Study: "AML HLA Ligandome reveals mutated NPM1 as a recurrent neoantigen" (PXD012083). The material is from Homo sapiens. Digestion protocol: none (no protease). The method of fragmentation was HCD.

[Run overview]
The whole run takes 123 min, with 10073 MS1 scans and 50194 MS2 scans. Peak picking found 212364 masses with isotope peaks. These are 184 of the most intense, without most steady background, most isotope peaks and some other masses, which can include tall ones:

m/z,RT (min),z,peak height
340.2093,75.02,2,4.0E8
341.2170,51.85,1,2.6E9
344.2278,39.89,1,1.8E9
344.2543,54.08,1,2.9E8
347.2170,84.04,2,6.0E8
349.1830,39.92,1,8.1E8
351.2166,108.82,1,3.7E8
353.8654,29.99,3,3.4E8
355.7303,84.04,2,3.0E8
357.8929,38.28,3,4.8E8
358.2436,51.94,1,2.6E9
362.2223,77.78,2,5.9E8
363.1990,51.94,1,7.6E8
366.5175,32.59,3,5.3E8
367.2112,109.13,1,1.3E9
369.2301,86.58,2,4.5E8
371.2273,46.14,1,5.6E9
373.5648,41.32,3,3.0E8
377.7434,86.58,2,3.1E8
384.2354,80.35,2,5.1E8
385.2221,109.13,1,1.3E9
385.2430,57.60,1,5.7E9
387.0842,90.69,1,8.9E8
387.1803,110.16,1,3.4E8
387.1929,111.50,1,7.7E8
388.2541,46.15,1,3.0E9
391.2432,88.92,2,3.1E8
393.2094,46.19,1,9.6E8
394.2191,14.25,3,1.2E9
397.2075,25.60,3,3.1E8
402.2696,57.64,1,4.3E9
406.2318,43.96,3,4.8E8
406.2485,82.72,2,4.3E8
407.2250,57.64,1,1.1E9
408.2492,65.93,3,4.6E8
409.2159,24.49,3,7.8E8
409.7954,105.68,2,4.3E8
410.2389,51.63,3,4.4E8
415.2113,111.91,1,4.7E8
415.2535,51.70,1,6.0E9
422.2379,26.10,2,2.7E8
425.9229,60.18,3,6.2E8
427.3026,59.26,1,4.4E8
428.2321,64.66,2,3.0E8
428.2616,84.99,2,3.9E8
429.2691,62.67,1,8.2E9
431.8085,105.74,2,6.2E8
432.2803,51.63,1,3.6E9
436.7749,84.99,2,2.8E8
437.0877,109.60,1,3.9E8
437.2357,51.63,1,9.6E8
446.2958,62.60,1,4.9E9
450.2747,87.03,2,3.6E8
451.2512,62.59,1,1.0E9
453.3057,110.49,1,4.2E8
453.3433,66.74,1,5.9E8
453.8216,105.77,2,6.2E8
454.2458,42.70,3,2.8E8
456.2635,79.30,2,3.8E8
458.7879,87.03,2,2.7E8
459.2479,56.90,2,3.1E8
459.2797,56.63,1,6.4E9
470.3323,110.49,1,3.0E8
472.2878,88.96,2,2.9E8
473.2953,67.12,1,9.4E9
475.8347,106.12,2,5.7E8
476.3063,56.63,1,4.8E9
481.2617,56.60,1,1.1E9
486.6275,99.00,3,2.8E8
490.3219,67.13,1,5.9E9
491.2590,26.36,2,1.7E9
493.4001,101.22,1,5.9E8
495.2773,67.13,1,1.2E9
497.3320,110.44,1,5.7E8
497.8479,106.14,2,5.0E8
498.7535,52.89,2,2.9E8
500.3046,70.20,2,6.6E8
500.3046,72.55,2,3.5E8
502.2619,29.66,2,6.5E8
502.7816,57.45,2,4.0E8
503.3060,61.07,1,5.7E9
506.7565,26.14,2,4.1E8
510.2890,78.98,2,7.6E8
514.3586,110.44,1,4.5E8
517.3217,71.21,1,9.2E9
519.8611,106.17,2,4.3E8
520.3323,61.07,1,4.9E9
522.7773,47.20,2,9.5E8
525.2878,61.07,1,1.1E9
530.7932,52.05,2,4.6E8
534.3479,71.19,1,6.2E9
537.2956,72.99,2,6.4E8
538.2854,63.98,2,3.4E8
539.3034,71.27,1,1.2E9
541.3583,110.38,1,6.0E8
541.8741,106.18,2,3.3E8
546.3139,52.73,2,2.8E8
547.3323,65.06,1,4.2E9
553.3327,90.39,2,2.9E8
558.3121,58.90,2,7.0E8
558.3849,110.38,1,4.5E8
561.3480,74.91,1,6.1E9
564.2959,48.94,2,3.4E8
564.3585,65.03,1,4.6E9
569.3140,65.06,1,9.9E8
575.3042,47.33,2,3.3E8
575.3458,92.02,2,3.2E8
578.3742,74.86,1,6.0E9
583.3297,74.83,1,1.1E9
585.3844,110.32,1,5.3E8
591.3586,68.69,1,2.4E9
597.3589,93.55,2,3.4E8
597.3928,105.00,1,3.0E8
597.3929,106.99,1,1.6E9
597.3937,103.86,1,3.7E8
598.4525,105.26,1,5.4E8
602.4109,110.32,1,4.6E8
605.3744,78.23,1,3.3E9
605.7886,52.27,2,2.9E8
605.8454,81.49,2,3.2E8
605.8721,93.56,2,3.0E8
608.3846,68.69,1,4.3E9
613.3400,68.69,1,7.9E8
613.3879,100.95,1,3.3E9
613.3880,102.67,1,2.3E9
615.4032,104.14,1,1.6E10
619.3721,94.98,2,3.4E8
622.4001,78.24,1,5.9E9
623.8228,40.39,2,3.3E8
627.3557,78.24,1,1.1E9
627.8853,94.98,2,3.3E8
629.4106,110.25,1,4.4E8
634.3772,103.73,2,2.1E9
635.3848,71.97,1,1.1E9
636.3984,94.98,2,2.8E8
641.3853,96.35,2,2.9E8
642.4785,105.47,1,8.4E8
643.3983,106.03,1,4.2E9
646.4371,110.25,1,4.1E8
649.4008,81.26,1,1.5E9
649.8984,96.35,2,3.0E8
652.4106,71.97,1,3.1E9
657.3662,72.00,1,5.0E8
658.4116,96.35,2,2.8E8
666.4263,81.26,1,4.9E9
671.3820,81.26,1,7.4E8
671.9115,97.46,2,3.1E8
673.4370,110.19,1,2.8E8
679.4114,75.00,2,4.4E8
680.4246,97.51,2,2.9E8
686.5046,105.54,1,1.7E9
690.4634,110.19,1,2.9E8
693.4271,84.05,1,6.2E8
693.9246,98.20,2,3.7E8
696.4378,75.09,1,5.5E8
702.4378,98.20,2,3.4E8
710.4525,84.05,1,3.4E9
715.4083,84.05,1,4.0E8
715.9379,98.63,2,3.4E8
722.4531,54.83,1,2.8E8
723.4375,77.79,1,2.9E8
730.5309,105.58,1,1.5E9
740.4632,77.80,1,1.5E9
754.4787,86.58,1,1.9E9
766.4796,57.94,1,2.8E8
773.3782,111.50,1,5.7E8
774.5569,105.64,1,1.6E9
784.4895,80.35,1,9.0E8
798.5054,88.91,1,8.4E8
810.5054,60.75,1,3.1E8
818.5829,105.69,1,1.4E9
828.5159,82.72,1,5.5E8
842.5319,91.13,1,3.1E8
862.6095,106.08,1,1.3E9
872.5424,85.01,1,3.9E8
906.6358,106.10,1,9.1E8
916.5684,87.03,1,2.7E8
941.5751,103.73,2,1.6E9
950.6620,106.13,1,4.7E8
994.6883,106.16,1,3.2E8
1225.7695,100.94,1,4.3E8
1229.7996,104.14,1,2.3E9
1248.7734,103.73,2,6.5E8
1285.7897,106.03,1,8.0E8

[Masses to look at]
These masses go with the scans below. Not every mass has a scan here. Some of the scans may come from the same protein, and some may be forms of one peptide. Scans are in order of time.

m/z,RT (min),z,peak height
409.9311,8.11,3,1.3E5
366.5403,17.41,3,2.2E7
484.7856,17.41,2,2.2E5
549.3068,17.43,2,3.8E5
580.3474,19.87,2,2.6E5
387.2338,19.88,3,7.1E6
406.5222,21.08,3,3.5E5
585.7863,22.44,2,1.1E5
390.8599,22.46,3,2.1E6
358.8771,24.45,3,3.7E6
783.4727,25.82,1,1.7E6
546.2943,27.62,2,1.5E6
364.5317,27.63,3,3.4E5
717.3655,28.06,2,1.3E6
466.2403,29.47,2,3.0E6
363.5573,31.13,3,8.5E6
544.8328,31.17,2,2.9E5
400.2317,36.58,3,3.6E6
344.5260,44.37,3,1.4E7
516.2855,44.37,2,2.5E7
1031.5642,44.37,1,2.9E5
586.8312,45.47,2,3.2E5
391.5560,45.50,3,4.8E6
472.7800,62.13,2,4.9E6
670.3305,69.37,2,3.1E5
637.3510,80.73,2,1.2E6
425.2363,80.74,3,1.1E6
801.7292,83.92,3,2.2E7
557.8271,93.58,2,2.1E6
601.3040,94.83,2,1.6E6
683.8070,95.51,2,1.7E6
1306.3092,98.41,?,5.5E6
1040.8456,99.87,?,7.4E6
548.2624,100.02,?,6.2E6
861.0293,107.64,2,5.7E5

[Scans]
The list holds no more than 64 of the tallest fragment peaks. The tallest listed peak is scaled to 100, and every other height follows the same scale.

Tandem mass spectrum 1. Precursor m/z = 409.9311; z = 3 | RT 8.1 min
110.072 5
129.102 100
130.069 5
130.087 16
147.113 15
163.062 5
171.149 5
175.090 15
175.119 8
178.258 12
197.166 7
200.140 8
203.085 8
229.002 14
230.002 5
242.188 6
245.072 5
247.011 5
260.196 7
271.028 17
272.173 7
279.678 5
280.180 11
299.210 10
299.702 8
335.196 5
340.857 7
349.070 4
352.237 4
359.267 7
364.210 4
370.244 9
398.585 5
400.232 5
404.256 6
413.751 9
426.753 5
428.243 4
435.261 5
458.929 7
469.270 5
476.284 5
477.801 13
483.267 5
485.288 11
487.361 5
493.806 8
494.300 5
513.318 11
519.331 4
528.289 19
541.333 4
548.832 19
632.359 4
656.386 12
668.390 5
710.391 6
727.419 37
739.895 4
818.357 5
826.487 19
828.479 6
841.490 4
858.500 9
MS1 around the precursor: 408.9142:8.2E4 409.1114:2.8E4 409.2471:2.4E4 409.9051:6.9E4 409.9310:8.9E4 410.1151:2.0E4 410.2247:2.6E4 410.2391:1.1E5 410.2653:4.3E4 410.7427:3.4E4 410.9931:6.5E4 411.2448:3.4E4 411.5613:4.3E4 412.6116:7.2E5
Likeliest peptide: KLKQDQKVLK, 95%
Protein: Neugrin (NGRN, Q9NPE2)
Peak assignments:
m/z 129.102: y1-H2O
m/z 130.087: y1-NH3
m/z 147.113: y1
m/z 242.188: b2
m/z 260.196: y2
m/z 299.702: y5-NH3++
m/z 359.267: y3
m/z 404.256: parent-NH3+++
m/z 426.753: b7-NH3++
m/z 435.261: b7++
m/z 476.284: b8-NH3++
m/z 485.288: y8-NH3++
m/z 487.361: y4
m/z 493.806: y8++
m/z 541.333: b9++
m/z 841.490: y7-NH3
m/z 858.500: y7

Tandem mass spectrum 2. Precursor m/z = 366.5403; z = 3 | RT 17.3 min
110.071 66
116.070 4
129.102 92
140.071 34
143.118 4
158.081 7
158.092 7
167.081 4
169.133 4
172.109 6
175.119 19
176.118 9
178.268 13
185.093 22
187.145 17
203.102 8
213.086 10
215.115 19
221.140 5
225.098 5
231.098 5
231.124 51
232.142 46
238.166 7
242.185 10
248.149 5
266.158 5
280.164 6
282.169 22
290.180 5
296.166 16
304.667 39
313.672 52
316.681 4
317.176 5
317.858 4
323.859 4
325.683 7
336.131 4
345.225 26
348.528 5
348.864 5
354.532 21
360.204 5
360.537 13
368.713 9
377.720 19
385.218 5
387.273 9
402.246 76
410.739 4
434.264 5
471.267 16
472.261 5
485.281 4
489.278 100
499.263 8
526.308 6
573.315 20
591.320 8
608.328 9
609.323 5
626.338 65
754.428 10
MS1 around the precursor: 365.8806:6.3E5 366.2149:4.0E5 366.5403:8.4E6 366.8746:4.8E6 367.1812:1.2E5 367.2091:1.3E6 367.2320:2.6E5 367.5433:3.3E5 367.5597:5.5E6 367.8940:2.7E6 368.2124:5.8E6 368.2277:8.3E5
Likeliest peptide: ETLKHSGIGR, 99%
Protein: Protein IWS1 homolog (IWS1, Q96ST2)
Peak assignments:
m/z 110.071: H immonium
m/z 158.092: y1-NH3
m/z 175.119: y1
m/z 203.102: a2
m/z 213.086: b2-H2O
m/z 215.115: y2-NH3
m/z 225.098: internal HS
m/z 231.098: b2
m/z 232.142: y2
m/z 242.185: internal LK
m/z 296.166: b5-H2O++
m/z 304.667: y6-H2O++
m/z 313.672: y6++
m/z 345.225: y3
m/z 360.537: parent-H2O+++
m/z 368.713: y7-H2O++
m/z 377.720: y7++
m/z 385.218: y4-NH3
m/z 402.246: y4
m/z 434.264: y8++
m/z 471.267: y5-H2O
m/z 489.278: y5
m/z 591.320: b5-H2O
m/z 608.328: y6-H2O
m/z 626.338: y6
m/z 754.428: y7

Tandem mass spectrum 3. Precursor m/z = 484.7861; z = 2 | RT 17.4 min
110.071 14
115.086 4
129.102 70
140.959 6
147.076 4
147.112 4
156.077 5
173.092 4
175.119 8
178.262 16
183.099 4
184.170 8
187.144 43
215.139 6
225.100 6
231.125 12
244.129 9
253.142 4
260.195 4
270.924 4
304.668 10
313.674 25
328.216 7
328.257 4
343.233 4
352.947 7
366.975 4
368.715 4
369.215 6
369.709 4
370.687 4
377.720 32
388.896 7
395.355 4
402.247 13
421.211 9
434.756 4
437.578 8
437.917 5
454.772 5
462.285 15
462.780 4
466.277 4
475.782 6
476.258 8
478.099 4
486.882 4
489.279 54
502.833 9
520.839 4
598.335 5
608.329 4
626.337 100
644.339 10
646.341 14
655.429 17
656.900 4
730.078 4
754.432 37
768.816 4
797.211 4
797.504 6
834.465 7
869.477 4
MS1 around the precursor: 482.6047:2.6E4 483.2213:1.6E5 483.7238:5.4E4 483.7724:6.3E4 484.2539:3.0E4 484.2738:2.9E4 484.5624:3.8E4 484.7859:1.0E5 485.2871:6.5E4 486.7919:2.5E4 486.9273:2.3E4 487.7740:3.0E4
Compared with scan 2, the neutral mass is about 129.04 Da lighter. The peaks in common include that scan's y1, y4, y5, y6, y6++, y7 and y7++.
Likeliest peptide: TLKHSGIGR, 95%
Protein: Protein IWS1 homolog (IWS1, Q96ST2)
Peak assignments:
m/z 110.071: H immonium
m/z 175.119: y1
m/z 187.144: a2
m/z 215.139: b2
m/z 225.100: internal HS
m/z 304.668: y6-H2O++
m/z 313.674: y6++
m/z 343.233: b3
m/z 368.715: y7-H2O++
m/z 369.215: b7++
m/z 377.720: y7++
m/z 402.247: y4
m/z 462.285: b4-H2O
m/z 466.277: internal LKHS
m/z 475.782: parent-H2O++
m/z 489.279: y5
m/z 608.329: y6-H2O
m/z 626.337: y6
m/z 754.432: y7

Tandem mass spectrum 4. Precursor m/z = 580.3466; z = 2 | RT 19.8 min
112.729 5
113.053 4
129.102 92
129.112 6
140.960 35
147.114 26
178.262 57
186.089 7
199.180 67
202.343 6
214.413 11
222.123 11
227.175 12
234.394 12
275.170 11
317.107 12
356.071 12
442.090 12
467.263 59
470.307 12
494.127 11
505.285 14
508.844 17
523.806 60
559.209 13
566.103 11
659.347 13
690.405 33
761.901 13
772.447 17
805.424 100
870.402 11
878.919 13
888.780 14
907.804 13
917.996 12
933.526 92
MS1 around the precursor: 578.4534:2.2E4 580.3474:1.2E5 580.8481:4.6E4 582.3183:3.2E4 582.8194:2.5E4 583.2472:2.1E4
Likeliest peptide: ILKDGKMVQK, 99%
Protein: ATP-binding cassette sub-family C member 4 (ABCC4, O15439)
Peak assignments:
m/z 129.102: y1-H2O
m/z 147.114: y1
m/z 199.180: a2
m/z 227.175: b2
m/z 275.170: y2
m/z 467.263: y8++
m/z 505.285: y4
m/z 523.806: y9++
m/z 690.405: y6
m/z 805.424: y7
m/z 933.526: y8

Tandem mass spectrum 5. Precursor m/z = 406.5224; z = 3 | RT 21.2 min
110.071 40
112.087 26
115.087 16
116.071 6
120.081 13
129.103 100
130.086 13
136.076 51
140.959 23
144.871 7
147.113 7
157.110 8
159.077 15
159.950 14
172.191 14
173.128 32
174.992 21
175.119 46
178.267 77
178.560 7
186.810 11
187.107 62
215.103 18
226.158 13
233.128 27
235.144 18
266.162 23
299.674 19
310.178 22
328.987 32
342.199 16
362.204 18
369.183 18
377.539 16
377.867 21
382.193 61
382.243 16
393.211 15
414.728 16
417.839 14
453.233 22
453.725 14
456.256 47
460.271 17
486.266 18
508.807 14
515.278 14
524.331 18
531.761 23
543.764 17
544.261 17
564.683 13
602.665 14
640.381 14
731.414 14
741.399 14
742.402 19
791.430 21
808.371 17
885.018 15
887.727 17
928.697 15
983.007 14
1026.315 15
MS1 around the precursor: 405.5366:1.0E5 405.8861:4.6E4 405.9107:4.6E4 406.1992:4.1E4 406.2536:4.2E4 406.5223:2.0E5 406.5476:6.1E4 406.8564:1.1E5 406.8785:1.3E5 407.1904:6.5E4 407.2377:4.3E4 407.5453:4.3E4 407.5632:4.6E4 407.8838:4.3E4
Likeliest peptide: unknown

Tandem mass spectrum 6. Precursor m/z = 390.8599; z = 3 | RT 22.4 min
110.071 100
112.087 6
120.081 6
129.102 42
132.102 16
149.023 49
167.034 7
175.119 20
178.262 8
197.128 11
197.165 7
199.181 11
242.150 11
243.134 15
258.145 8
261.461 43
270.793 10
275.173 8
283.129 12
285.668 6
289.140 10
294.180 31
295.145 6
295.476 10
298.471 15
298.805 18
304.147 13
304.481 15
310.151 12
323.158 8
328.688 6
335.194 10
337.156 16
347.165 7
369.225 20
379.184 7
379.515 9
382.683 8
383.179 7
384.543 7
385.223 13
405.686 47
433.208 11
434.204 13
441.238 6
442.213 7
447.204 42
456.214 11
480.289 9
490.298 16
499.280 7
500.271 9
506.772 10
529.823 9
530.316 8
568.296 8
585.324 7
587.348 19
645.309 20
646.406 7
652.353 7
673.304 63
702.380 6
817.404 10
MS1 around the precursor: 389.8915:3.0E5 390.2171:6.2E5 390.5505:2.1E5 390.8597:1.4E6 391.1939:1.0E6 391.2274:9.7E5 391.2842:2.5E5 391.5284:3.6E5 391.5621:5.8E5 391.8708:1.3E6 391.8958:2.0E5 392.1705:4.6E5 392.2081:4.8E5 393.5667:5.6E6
Likeliest peptide: HRYSEHTQL, 95%
Protein: Serine/threonine-protein kinase SMG1 (SMG1, Q96Q15)
Peak assignments:
m/z 110.071: H immonium
m/z 112.087: R-NH3 immonium
m/z 132.102: y1
m/z 242.150: y2-H2O
m/z 243.134: y2-NH3
m/z 337.156: b5++
m/z 405.686: b6++
m/z 447.204: b7-H2O++
m/z 456.214: b7++
m/z 645.309: a5
m/z 673.304: b5
Apparently also in the isolation window: KLLDDPSKQK/3 at m/z 391.23, with y2 275.173, y4 490.298, b5 585.324, y5 587.348, y6 702.380, y7 817.404

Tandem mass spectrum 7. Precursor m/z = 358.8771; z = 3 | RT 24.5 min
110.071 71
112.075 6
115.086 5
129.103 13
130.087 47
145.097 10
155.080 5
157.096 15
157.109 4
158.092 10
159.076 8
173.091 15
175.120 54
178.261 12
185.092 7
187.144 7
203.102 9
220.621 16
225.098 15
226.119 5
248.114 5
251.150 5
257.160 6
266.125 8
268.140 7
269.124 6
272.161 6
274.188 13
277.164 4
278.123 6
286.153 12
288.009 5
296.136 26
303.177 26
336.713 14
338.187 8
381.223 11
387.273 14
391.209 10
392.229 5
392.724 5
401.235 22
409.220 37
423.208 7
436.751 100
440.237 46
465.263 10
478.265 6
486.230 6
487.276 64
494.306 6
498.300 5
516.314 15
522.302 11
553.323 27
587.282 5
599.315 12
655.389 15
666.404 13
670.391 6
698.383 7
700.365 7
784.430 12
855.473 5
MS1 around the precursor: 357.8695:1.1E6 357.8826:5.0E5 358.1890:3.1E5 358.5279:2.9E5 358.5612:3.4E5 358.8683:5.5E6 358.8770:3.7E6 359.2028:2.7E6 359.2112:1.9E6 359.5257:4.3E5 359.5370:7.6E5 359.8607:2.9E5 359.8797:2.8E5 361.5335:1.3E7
Likeliest peptide: HSALIIHQR, 99%
Protein: Zinc finger protein 879 (ZNF879, B4DU55)
Peak assignments:
m/z 110.071: H immonium
m/z 157.109: y1-H2O
m/z 158.092: y1-NH3
m/z 159.076: internal SA
m/z 175.120: y1
m/z 220.621: y3++
m/z 225.098: b2
m/z 251.150: internal IH
m/z 266.125: internal HQ
m/z 268.140: a3
m/z 272.161: internal SAL
m/z 277.164: y4++
m/z 278.123: b3-H2O
m/z 286.153: y2-NH3
m/z 296.136: b3
m/z 303.177: y2
m/z 381.223: a4
m/z 391.209: b4-H2O
m/z 409.220: b4
m/z 423.208: y3-NH3
m/z 440.237: y3
m/z 494.306: a5
m/z 522.302: b5
m/z 553.323: y4
m/z 666.404: y5

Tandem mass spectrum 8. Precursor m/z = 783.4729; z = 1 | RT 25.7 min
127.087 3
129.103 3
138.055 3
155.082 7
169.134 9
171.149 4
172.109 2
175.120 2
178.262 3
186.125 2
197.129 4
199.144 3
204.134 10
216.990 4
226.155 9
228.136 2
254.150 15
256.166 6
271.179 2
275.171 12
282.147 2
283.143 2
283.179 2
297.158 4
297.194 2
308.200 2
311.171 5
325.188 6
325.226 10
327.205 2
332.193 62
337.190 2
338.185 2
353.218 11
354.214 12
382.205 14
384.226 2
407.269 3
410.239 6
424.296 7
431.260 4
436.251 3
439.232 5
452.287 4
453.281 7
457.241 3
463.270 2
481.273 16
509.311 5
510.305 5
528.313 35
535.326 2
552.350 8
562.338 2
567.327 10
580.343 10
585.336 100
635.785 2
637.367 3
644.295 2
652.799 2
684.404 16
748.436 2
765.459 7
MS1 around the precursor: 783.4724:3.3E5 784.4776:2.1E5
Likeliest peptide: VVGPVGAGK, 99%
Protein: ATP-binding cassette sub-family C member 4 (ABCC4, O15439) (or a close relative)
Peak assignments:
m/z 127.087: internal GP-CO
m/z 129.103: y1-H2O
m/z 155.082: internal GP
m/z 169.134: internal PV-CO
m/z 171.149: a2
m/z 186.125: y2-H2O
m/z 197.129: internal PV
m/z 199.144: b2
m/z 204.134: y2
m/z 228.136: internal VGA
m/z 254.150: internal VGP
m/z 256.166: b3
m/z 275.171: y3
m/z 311.171: internal GPVG
m/z 325.188: internal PVGA
m/z 332.193: y4
m/z 353.218: b4
m/z 431.260: y5
m/z 452.287: b5
m/z 509.311: b6
m/z 528.313: y6
m/z 552.350: a7
m/z 562.338: b7-H2O
m/z 580.343: b7
m/z 585.336: y7
m/z 637.367: b8
m/z 684.404: y8
m/z 765.459: parent-H2O

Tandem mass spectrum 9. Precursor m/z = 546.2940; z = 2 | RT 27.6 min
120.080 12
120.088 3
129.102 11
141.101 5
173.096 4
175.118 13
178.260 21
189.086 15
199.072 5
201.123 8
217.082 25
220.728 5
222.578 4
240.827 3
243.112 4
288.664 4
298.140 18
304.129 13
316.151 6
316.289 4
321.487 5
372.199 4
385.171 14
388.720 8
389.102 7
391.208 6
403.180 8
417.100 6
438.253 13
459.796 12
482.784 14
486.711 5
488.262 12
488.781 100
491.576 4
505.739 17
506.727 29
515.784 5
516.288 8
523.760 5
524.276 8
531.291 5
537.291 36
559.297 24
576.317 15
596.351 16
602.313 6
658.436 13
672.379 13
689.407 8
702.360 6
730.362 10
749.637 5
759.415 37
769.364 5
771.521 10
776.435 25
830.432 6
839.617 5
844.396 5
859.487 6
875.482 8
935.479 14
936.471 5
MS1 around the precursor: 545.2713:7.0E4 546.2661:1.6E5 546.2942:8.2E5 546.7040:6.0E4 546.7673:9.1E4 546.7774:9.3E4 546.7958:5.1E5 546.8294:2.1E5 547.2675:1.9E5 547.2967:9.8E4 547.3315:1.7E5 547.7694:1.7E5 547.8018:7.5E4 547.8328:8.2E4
Likeliest peptide: DTVSIASRSR, 99%
Protein: Msx2-interacting protein (SPEN, Q96T58)
Peak assignments:
m/z 175.118: y1
m/z 189.086: a2
m/z 199.072: b2-H2O
m/z 201.123: internal TV
m/z 217.082: b2
m/z 288.664: y5++
m/z 298.140: b3-H2O
m/z 316.151: b3
m/z 385.171: b4-H2O
m/z 388.720: y7++
m/z 403.180: b4
m/z 438.253: y8++
m/z 488.262: y4-NH3
m/z 488.781: y9++
m/z 537.291: parent-H2O++
m/z 559.297: y5-NH3
m/z 576.317: y5
m/z 672.379: y6-NH3
m/z 689.407: y6
m/z 759.415: y7-NH3
m/z 776.435: y7
m/z 830.432: b8

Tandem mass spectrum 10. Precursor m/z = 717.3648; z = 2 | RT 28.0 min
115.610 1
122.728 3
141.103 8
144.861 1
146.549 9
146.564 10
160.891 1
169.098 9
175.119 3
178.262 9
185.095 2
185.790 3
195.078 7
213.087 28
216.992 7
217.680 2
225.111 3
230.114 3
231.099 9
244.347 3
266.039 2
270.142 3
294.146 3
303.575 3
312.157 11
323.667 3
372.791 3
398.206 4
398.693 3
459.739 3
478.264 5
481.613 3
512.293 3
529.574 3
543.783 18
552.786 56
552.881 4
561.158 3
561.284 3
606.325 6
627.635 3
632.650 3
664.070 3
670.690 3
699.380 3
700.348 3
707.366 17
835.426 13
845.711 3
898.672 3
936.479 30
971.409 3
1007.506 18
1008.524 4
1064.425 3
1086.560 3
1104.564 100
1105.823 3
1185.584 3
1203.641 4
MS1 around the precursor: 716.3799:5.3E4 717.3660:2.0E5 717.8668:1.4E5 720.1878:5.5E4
Likeliest peptide: ETVPATQTQTTTR, 99%
Protein: Zinc finger protein 64 (ZFP64, Q9NTW7)
Peak assignments:
m/z 141.103: internal PA-CO
m/z 169.098: internal PA
m/z 175.119: y1
m/z 213.087: b2-H2O
m/z 230.114: internal TQ
m/z 231.099: b2
m/z 312.157: b3-H2O
m/z 398.206: internal PATQ
m/z 459.739: y8-H2O++
m/z 478.264: y4
m/z 543.783: y10-H2O++
m/z 552.786: y10++
m/z 606.325: y5
m/z 707.366: y6
m/z 835.426: y7
m/z 936.479: y8
m/z 1007.506: y9
m/z 1086.560: y10-H2O
m/z 1104.564: y10
m/z 1203.641: y11

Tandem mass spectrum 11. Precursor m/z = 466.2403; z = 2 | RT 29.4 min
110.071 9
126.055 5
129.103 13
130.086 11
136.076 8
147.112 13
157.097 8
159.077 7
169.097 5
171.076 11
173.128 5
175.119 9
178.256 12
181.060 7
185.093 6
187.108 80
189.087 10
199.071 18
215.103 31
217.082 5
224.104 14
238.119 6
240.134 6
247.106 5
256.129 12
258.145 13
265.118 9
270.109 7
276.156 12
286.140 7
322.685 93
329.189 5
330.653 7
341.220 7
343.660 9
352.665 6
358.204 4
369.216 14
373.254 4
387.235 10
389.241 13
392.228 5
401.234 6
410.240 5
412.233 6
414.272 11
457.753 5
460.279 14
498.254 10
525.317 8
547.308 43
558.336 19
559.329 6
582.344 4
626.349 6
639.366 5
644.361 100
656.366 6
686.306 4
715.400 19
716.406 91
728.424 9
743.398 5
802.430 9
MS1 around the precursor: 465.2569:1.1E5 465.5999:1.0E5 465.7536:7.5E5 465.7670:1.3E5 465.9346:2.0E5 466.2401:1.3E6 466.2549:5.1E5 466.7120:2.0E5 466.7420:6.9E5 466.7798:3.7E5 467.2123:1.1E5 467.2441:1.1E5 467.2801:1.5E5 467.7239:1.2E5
Likeliest peptide: ESAPSALEK, 99%
Protein: Msx2-interacting protein (SPEN, Q96T58)
Peak assignments:
m/z 129.103: y1-H2O
m/z 130.086: y1-NH3
m/z 147.112: y1
m/z 157.097: internal PS-CO
m/z 159.077: internal SA
m/z 169.097: internal AP
m/z 185.093: internal PS
m/z 189.087: a2
m/z 199.071: b2-H2O
m/z 217.082: b2
m/z 238.119: internal SAP-H2O
m/z 256.129: internal SAP
m/z 258.145: y2-H2O
m/z 270.109: b3-H2O
m/z 276.156: y2
m/z 322.685: y6++
m/z 358.204: y7++
m/z 369.216: internal PSAL
m/z 389.241: y3
m/z 460.279: y4
m/z 498.254: internal PSALE
m/z 547.308: y5
m/z 626.349: y6-H2O
m/z 644.361: y6
m/z 715.400: y7
m/z 802.430: y8

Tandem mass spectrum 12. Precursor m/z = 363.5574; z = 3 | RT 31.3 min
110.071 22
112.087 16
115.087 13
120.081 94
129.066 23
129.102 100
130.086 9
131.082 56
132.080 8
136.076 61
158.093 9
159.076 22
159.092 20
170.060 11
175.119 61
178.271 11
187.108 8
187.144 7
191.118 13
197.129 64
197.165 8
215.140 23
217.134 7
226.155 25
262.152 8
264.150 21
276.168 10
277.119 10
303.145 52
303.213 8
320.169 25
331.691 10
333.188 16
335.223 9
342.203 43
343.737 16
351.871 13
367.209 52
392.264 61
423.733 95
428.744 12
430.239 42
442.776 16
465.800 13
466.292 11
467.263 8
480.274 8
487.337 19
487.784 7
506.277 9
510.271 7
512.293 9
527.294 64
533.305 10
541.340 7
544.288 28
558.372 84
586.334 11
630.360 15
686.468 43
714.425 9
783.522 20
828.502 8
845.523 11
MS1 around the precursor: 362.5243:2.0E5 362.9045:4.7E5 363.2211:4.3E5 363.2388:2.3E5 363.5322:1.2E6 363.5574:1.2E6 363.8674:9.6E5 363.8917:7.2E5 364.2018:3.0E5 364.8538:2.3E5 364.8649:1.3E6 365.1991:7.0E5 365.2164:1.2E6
Likeliest peptide: SAFPKAAIKR, 99%
Protein: Transcription initiation factor TFIID subunit 11 (TAF11, Q15544)
Peak assignments:
m/z 112.087: R-NH3 immonium
m/z 120.081: F immonium
m/z 131.082: a2
m/z 158.093: y1-NH3
m/z 159.076: b2
m/z 175.119: y1
m/z 303.213: y2
m/z 335.223: y6-NH3++
m/z 343.737: y6++
m/z 392.264: y7++
m/z 465.800: y8++
m/z 487.337: y4
m/z 541.340: y5-NH3
m/z 558.372: y5
m/z 686.468: y6
m/z 783.522: y7

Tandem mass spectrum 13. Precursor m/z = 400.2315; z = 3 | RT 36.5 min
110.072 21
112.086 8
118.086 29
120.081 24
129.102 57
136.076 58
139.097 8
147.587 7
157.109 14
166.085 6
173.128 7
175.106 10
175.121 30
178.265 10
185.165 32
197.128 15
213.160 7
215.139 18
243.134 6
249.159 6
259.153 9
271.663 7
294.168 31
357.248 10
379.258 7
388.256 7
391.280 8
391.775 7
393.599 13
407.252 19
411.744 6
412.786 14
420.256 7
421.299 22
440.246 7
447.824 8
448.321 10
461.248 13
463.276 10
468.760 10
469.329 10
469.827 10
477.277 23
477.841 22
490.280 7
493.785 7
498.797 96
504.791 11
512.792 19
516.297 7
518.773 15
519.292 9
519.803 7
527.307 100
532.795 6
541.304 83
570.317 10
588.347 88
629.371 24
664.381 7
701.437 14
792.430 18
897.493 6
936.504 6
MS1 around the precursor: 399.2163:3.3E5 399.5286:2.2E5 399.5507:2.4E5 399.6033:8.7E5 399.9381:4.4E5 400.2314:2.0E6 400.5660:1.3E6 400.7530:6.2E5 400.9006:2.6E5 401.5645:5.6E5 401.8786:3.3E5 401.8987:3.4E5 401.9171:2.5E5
Likeliest peptide: RHLYLRGGAGV, 99%
Protein: Small ribosomal subunit protein eS19 (RPS19, P39019)
Peak assignments:
m/z 110.072: H immonium
m/z 112.086: R-NH3 immonium
m/z 118.086: y1
m/z 136.076: Y immonium
m/z 147.587: b2++
m/z 175.106: y2
m/z 294.168: b2
m/z 379.258: a3
m/z 407.252: b3
m/z 411.744: b6-NH3++
m/z 420.256: b6++
m/z 440.246: b7-NH3++
m/z 468.760: b8-NH3++
m/z 477.277: b8++
m/z 490.280: internal YLRG
m/z 512.792: b9++
m/z 516.297: y6
m/z 532.795: b10-NH3++
m/z 541.304: b10++
m/z 570.317: b4
m/z 629.371: y7
m/z 792.430: y8
m/z 936.504: b8-NH3

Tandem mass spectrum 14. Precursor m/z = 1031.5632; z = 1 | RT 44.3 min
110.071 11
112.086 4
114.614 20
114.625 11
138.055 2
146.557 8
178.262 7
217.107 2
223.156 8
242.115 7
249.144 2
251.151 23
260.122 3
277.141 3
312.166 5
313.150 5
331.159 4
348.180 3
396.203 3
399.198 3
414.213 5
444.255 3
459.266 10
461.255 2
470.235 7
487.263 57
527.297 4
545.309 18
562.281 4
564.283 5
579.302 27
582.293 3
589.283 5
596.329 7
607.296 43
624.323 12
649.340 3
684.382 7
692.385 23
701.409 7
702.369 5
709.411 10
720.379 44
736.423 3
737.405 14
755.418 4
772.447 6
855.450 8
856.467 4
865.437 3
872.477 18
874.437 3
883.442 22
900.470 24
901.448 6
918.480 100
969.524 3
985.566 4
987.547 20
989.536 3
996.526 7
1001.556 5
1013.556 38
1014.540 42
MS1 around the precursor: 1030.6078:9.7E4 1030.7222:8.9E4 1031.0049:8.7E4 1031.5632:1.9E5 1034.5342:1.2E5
Likeliest peptide: ASTARHLYL, 99%
Protein: Small ribosomal subunit protein eS19 (RPS19, P39019)
Peak assignments:
m/z 110.071: H immonium
m/z 112.086: R-NH3 immonium
m/z 223.156: internal HL-CO
m/z 251.151: internal HL
m/z 260.122: b3
m/z 313.150: b4-H2O
m/z 331.159: b4
m/z 414.213: internal HLY
m/z 459.266: a5
m/z 470.235: b5-NH3
m/z 487.263: b5
m/z 527.297: y4-H2O
m/z 545.309: y4
m/z 596.329: a6
m/z 607.296: b6-NH3
m/z 624.323: b6
m/z 684.382: y5-NH3
m/z 701.409: y5
m/z 709.411: a7
m/z 720.379: b7-NH3
m/z 737.405: b7
m/z 755.418: y6-NH3
m/z 772.447: y6
m/z 856.467: y7-NH3
m/z 872.477: a8
m/z 883.442: b8-NH3
m/z 900.470: b8
m/z 1013.556: parent-H2O
m/z 1014.540: parent-NH3

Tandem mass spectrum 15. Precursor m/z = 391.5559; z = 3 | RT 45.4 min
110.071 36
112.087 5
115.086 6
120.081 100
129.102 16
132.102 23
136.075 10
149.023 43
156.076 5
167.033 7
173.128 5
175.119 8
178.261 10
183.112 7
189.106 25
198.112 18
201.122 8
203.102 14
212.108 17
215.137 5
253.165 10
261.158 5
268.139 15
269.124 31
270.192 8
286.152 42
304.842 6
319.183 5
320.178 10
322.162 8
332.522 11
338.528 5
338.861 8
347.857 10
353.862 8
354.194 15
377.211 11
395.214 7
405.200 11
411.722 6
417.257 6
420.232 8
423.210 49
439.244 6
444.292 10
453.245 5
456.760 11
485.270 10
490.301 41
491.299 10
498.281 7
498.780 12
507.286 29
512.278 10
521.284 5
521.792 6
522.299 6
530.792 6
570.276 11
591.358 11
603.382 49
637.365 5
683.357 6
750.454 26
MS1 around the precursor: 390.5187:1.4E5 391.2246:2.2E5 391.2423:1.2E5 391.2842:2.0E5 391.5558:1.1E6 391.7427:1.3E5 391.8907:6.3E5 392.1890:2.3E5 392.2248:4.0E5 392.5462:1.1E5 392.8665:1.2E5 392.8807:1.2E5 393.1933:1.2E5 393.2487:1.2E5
Likeliest peptide: ERHFLRTTL, 99%
Protein: Inositol 1,4,5-trisphosphate receptor-interacting protein (ITPRIP, Q8IWB1)
Peak assignments:
m/z 110.071: H immonium
m/z 112.087: R-NH3 immonium
m/z 120.081: F immonium
m/z 132.102: y1
m/z 203.102: b3-H2O++
m/z 212.108: b3++
m/z 215.137: y2-H2O
m/z 261.158: internal FL
m/z 268.139: b2-H2O
m/z 269.124: b2-NH3
m/z 270.192: internal LR
m/z 286.152: b2
m/z 395.214: a3
m/z 405.200: b3-H2O
m/z 411.722: b6-NH3++
m/z 420.232: b6++
m/z 423.210: b3
m/z 490.301: y4
m/z 512.278: b8-H2O++
m/z 521.284: b8++
m/z 522.299: y8++
m/z 570.276: b4
m/z 603.382: y5
m/z 683.357: b5
m/z 750.454: y6

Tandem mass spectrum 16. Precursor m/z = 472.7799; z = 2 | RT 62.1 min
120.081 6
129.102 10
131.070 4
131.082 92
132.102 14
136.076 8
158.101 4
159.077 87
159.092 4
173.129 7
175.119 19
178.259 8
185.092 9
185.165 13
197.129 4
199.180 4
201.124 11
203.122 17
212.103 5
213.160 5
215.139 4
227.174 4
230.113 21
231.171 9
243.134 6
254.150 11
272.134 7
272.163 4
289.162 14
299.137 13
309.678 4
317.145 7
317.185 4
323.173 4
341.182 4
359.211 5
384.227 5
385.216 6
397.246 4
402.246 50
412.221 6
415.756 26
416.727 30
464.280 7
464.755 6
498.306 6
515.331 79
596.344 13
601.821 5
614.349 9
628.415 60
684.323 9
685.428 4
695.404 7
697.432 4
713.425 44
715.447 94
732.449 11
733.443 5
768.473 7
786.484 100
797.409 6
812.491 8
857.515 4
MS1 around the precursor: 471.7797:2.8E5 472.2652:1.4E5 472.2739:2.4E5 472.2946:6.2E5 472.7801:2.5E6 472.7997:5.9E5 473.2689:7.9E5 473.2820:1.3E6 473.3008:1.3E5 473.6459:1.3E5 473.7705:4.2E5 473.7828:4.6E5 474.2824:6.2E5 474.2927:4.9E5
Likeliest peptide: SAASLLLNR, 99%
Protein: Sorting nexin-14 (SNX14, Q9Y5W7)
Peak assignments:
m/z 131.082: a2
m/z 159.077: b2
m/z 173.129: internal SL-CO
m/z 175.119: y1
m/z 199.180: internal LL-CO
m/z 201.124: internal SL
m/z 212.103: b3-H2O
m/z 227.174: internal LL
m/z 230.113: b3
m/z 272.134: y2-NH3
m/z 289.162: y2
m/z 299.137: b4-H2O
m/z 317.145: b4
m/z 385.216: y3-NH3
m/z 402.246: y3
m/z 412.221: b5-H2O
m/z 498.306: y4-NH3
m/z 515.331: y4
m/z 628.415: y5
m/z 697.432: y6-H2O
m/z 715.447: y6
m/z 768.473: y7-H2O
m/z 786.484: y7
m/z 857.515: y8

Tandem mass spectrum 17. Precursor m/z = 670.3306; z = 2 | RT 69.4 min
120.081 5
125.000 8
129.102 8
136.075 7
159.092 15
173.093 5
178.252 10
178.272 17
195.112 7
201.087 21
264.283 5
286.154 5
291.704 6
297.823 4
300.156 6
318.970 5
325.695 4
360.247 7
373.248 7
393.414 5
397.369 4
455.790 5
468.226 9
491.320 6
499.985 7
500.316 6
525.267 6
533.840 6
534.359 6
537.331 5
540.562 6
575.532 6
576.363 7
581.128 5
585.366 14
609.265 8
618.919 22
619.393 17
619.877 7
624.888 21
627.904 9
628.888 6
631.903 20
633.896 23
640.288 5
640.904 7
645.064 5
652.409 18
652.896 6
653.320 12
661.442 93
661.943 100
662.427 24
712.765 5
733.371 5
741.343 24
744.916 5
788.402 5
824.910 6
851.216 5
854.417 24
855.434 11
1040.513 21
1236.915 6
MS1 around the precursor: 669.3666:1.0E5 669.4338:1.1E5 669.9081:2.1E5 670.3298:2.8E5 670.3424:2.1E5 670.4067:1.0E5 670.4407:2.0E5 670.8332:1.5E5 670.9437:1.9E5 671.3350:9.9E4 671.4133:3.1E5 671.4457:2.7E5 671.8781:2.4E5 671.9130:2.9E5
Likeliest peptide: EAVWLTDNTYK, 99%
Protein: Cyclin-F (CCNF, P41002)
Peak assignments:
m/z 129.102: y1-H2O
m/z 136.075: Y immonium
m/z 159.092: W immonium
m/z 173.093: a2
m/z 201.087: b2
m/z 300.156: b3
m/z 468.226: b4-H2O
m/z 525.267: y4
m/z 640.288: y5
m/z 741.343: y6
m/z 1040.513: y8

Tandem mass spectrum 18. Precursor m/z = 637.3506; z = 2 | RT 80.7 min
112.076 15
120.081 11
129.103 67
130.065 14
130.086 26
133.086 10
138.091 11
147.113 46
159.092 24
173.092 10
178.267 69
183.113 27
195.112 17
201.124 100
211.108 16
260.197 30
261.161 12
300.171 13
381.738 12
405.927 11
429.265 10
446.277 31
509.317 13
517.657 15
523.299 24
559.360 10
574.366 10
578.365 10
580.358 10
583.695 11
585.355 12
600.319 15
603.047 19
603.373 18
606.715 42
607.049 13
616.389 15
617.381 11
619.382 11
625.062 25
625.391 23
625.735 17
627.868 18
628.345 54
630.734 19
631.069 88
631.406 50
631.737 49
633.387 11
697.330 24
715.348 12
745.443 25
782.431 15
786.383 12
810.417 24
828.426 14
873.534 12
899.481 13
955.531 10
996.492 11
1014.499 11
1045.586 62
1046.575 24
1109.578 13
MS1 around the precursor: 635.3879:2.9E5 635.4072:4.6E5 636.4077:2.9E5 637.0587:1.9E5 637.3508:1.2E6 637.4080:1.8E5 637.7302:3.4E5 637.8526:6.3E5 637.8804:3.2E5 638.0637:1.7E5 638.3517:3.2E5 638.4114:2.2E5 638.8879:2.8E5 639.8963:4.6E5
Likeliest peptide: EVGDKWIWLK, 99%
Protein: NADH dehydrogenase [ubiquinone] 1 alpha subcomplex subunit 10, mitochondrial (NDUFA10, O95299)
Peak assignments:
m/z 129.103: y1-H2O
m/z 130.086: y1-NH3
m/z 147.113: y1
m/z 159.092: W immonium
m/z 201.124: a2
m/z 211.108: b2-H2O
m/z 260.197: y2
m/z 446.277: y3
m/z 523.299: y8++
m/z 559.360: y4
m/z 628.345: parent-H2O++
m/z 697.330: b6-H2O
m/z 715.348: b6
m/z 745.443: y5
m/z 810.417: b7-H2O
m/z 828.426: b7
m/z 873.534: y6
m/z 996.492: b8-H2O
m/z 1014.499: b8
m/z 1045.586: y8
m/z 1109.578: b9-H2O

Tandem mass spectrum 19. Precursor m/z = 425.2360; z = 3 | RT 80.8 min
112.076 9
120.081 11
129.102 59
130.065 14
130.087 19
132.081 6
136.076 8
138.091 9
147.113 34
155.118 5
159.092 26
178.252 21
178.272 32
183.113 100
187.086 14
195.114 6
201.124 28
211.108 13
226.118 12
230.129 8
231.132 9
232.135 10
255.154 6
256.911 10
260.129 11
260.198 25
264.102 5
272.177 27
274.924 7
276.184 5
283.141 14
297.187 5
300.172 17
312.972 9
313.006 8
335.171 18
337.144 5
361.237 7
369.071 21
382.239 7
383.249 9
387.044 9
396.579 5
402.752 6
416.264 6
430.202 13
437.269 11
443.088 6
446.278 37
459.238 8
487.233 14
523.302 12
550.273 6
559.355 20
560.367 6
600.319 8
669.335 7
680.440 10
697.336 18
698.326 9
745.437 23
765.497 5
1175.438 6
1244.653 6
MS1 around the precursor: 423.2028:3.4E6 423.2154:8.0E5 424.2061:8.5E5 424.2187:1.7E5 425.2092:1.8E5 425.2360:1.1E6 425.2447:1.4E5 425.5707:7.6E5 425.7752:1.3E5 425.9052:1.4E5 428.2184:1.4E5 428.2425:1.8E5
Same neutral mass as scan 18, at another charge and at about the same time. Shared peaks include that scan's y1, y2, y3, y4, y5 and y8++.
Likeliest peptide: EVGDKWIWLK, 99%
Protein: NADH dehydrogenase [ubiquinone] 1 alpha subcomplex subunit 10, mitochondrial (NDUFA10, O95299)
Peak assignments:
m/z 129.102: y1-H2O
m/z 130.087: y1-NH3
m/z 147.113: y1
m/z 159.092: W immonium
m/z 201.124: a2
m/z 211.108: b2-H2O
m/z 260.198: y2
m/z 437.269: y6++
m/z 446.278: y3
m/z 487.233: internal GDKW
m/z 523.302: y8++
m/z 559.355: y4
m/z 697.336: b6-H2O
m/z 698.326: b6-NH3
m/z 745.437: y5

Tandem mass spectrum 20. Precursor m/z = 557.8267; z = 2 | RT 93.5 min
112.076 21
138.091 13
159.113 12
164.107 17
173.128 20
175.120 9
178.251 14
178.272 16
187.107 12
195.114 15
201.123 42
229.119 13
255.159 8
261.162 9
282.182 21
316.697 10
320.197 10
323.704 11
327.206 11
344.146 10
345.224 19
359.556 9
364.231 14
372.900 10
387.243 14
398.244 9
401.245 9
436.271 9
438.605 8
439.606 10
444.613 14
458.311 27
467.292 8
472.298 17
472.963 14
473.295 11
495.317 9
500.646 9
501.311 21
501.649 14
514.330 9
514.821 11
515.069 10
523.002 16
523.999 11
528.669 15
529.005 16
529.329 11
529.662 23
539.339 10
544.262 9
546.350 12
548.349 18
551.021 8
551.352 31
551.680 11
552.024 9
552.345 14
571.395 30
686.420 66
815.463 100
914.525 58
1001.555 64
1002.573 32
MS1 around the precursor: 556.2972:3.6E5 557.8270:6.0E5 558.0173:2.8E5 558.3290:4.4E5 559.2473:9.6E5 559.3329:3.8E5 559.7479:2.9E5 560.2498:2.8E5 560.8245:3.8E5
Likeliest peptide: LSVEDILAVR, 99%
Protein: Cyclin-F (CCNF, P41002)
Peak assignments:
m/z 159.113: internal SV-CO
m/z 173.128: a2
m/z 175.120: y1
m/z 187.107: internal SV
m/z 201.123: b2
m/z 229.119: internal VE
m/z 282.182: b3-H2O
m/z 344.146: internal VED
m/z 345.224: y3
m/z 458.311: y4
m/z 544.262: b5
m/z 571.395: y5
m/z 686.420: y6
m/z 815.463: y7
m/z 914.525: y8
m/z 1001.555: y9

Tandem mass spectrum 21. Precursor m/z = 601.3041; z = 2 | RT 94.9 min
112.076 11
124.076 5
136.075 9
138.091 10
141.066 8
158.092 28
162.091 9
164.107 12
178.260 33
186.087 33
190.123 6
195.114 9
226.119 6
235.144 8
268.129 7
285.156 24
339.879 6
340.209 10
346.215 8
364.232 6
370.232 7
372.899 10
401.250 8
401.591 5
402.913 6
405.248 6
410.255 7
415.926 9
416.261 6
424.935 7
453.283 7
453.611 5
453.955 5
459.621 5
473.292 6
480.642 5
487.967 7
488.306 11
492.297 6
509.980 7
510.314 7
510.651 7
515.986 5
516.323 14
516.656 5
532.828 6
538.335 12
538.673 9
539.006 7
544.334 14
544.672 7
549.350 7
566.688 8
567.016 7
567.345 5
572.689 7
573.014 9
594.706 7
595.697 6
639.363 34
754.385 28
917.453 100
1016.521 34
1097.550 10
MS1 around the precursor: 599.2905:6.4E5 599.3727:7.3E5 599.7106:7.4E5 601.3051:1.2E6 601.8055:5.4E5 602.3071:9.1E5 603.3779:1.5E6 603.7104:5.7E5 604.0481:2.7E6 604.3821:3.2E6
Likeliest peptide: NAVYDFFIGR, 99%
Protein: Delta(14)-sterol reductase LBR (LBR, Q14739)
Peak assignments:
m/z 136.075: Y immonium
m/z 158.092: a2
m/z 186.087: b2
m/z 268.129: b3-NH3
m/z 285.156: b3
m/z 492.297: y4
m/z 639.363: y5
m/z 754.385: y6
m/z 917.453: y7
m/z 1016.521: y8

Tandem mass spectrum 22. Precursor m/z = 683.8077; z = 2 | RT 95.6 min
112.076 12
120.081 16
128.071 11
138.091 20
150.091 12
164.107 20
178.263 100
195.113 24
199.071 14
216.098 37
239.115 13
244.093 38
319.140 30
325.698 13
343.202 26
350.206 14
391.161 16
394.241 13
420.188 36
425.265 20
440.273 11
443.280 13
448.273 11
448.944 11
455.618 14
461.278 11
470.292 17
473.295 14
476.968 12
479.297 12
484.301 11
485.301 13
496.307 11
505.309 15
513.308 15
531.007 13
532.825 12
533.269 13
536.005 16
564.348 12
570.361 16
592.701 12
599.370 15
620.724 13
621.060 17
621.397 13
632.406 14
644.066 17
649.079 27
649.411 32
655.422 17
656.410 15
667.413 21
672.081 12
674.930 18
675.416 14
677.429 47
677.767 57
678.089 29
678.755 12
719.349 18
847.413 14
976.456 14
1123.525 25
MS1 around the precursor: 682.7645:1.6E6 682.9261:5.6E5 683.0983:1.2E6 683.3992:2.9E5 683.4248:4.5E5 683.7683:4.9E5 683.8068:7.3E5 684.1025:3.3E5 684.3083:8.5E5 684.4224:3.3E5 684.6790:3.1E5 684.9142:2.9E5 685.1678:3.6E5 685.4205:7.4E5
Likeliest peptide: NEFEQWITHY, 99%
Protein: Serine/threonine-protein kinase SMG1 (SMG1, Q96Q15)
Peak assignments:
m/z 120.081: F immonium
m/z 216.098: a2
m/z 244.093: b2
m/z 319.140: y2
m/z 391.161: b3
m/z 420.188: y3
m/z 533.269: y4
m/z 719.349: y5
m/z 847.413: y6
m/z 976.456: y7
m/z 1123.525: y8

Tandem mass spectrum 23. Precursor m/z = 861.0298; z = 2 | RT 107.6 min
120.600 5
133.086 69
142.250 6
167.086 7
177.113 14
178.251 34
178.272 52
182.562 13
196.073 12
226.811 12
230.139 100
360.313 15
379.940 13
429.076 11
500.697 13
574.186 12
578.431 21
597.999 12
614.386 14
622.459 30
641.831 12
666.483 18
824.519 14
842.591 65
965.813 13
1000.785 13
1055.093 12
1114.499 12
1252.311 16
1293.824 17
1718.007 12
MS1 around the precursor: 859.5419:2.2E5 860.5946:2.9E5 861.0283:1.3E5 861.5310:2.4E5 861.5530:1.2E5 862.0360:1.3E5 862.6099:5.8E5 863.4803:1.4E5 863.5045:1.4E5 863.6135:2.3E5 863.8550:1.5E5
Likeliest peptide: no reliable match

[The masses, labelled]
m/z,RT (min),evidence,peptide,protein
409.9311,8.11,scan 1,KLKQDQKVLK,NGRN
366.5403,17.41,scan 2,ETLKHSGIGR,IWS1
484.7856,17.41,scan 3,TLKHSGIGR,IWS1
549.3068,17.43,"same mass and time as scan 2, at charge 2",ETLKHSGIGR,IWS1
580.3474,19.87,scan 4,ILKDGKMVQK,ABCC4
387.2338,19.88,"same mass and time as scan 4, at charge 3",ILKDGKMVQK,ABCC4
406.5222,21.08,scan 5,unknown,-
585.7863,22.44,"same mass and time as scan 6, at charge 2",HRYSEHTQL,SMG1
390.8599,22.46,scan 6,HRYSEHTQL,SMG1
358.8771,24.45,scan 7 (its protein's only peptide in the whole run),HSALIIHQR,ZNF879 (rests on one peptide)
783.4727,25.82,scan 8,VVGPVGAGK,ABCC4 (or a close relative)
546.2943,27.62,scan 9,DTVSIASRSR,SPEN
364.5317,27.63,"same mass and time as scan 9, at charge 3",DTVSIASRSR,SPEN
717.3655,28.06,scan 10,ETVPATQTQTTTR,ZFP64
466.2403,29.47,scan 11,ESAPSALEK,SPEN
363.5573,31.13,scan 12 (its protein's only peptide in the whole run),SAFPKAAIKR,TAF11 (rests on one peptide)
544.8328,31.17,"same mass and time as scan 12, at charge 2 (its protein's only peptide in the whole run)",SAFPKAAIKR,TAF11 (rests on one peptide)
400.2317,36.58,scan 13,RHLYLRGGAGV,RPS19
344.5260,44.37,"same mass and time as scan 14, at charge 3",ASTARHLYL,RPS19
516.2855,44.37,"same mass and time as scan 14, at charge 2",ASTARHLYL,RPS19
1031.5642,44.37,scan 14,ASTARHLYL,RPS19
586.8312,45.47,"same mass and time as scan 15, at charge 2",ERHFLRTTL,ITPRIP
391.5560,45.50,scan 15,ERHFLRTTL,ITPRIP
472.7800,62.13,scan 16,SAASLLLNR,SNX14
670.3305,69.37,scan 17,EAVWLTDNTYK,CCNF
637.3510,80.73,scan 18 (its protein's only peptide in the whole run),EVGDKWIWLK,NDUFA10 (rests on one peptide)
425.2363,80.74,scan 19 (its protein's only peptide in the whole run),EVGDKWIWLK,NDUFA10 (rests on one peptide)
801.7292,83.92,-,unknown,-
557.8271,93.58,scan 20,LSVEDILAVR,CCNF
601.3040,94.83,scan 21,NAVYDFFIGR,LBR
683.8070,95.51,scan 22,NEFEQWITHY,SMG1
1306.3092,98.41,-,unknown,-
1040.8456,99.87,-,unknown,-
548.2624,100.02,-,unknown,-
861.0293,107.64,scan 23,unknown,-

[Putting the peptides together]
- Scans 2 and 3: 2 peptides of Protein IWS1 homolog (IWS1, Q96ST2). These scans cover residues 650-659 of its 819 residues.
- Scans 4 and 8: 2 peptides of ATP-binding cassette sub-family C member 4 (ABCC4, O15439). These scans cover residues 443-451 and 605-614 of its 1325 residues. 1 of the peptides could also come from a close relative.
- Scans 6 and 22: 2 peptides of Serine/threonine-protein kinase SMG1 (SMG1, Q96Q15). These scans cover residues 2534-2542 and 2558-2567 of its 3661 residues.
- Scans 9 and 11: 2 peptides of Msx2-interacting protein (SPEN, Q96T58). These scans cover residues 93-102 and 1648-1656 of its 3664 residues.
- Scans 13 and 14: 2 peptides of Small ribosomal subunit protein eS19 (RPS19, P39019). These scans cover residues 58-72 of its 145 residues.
- Scans 17 and 20: 2 peptides of Cyclin-F (CCNF, P41002). These scans cover residues 47-56 and 376-386 of its 786 residues.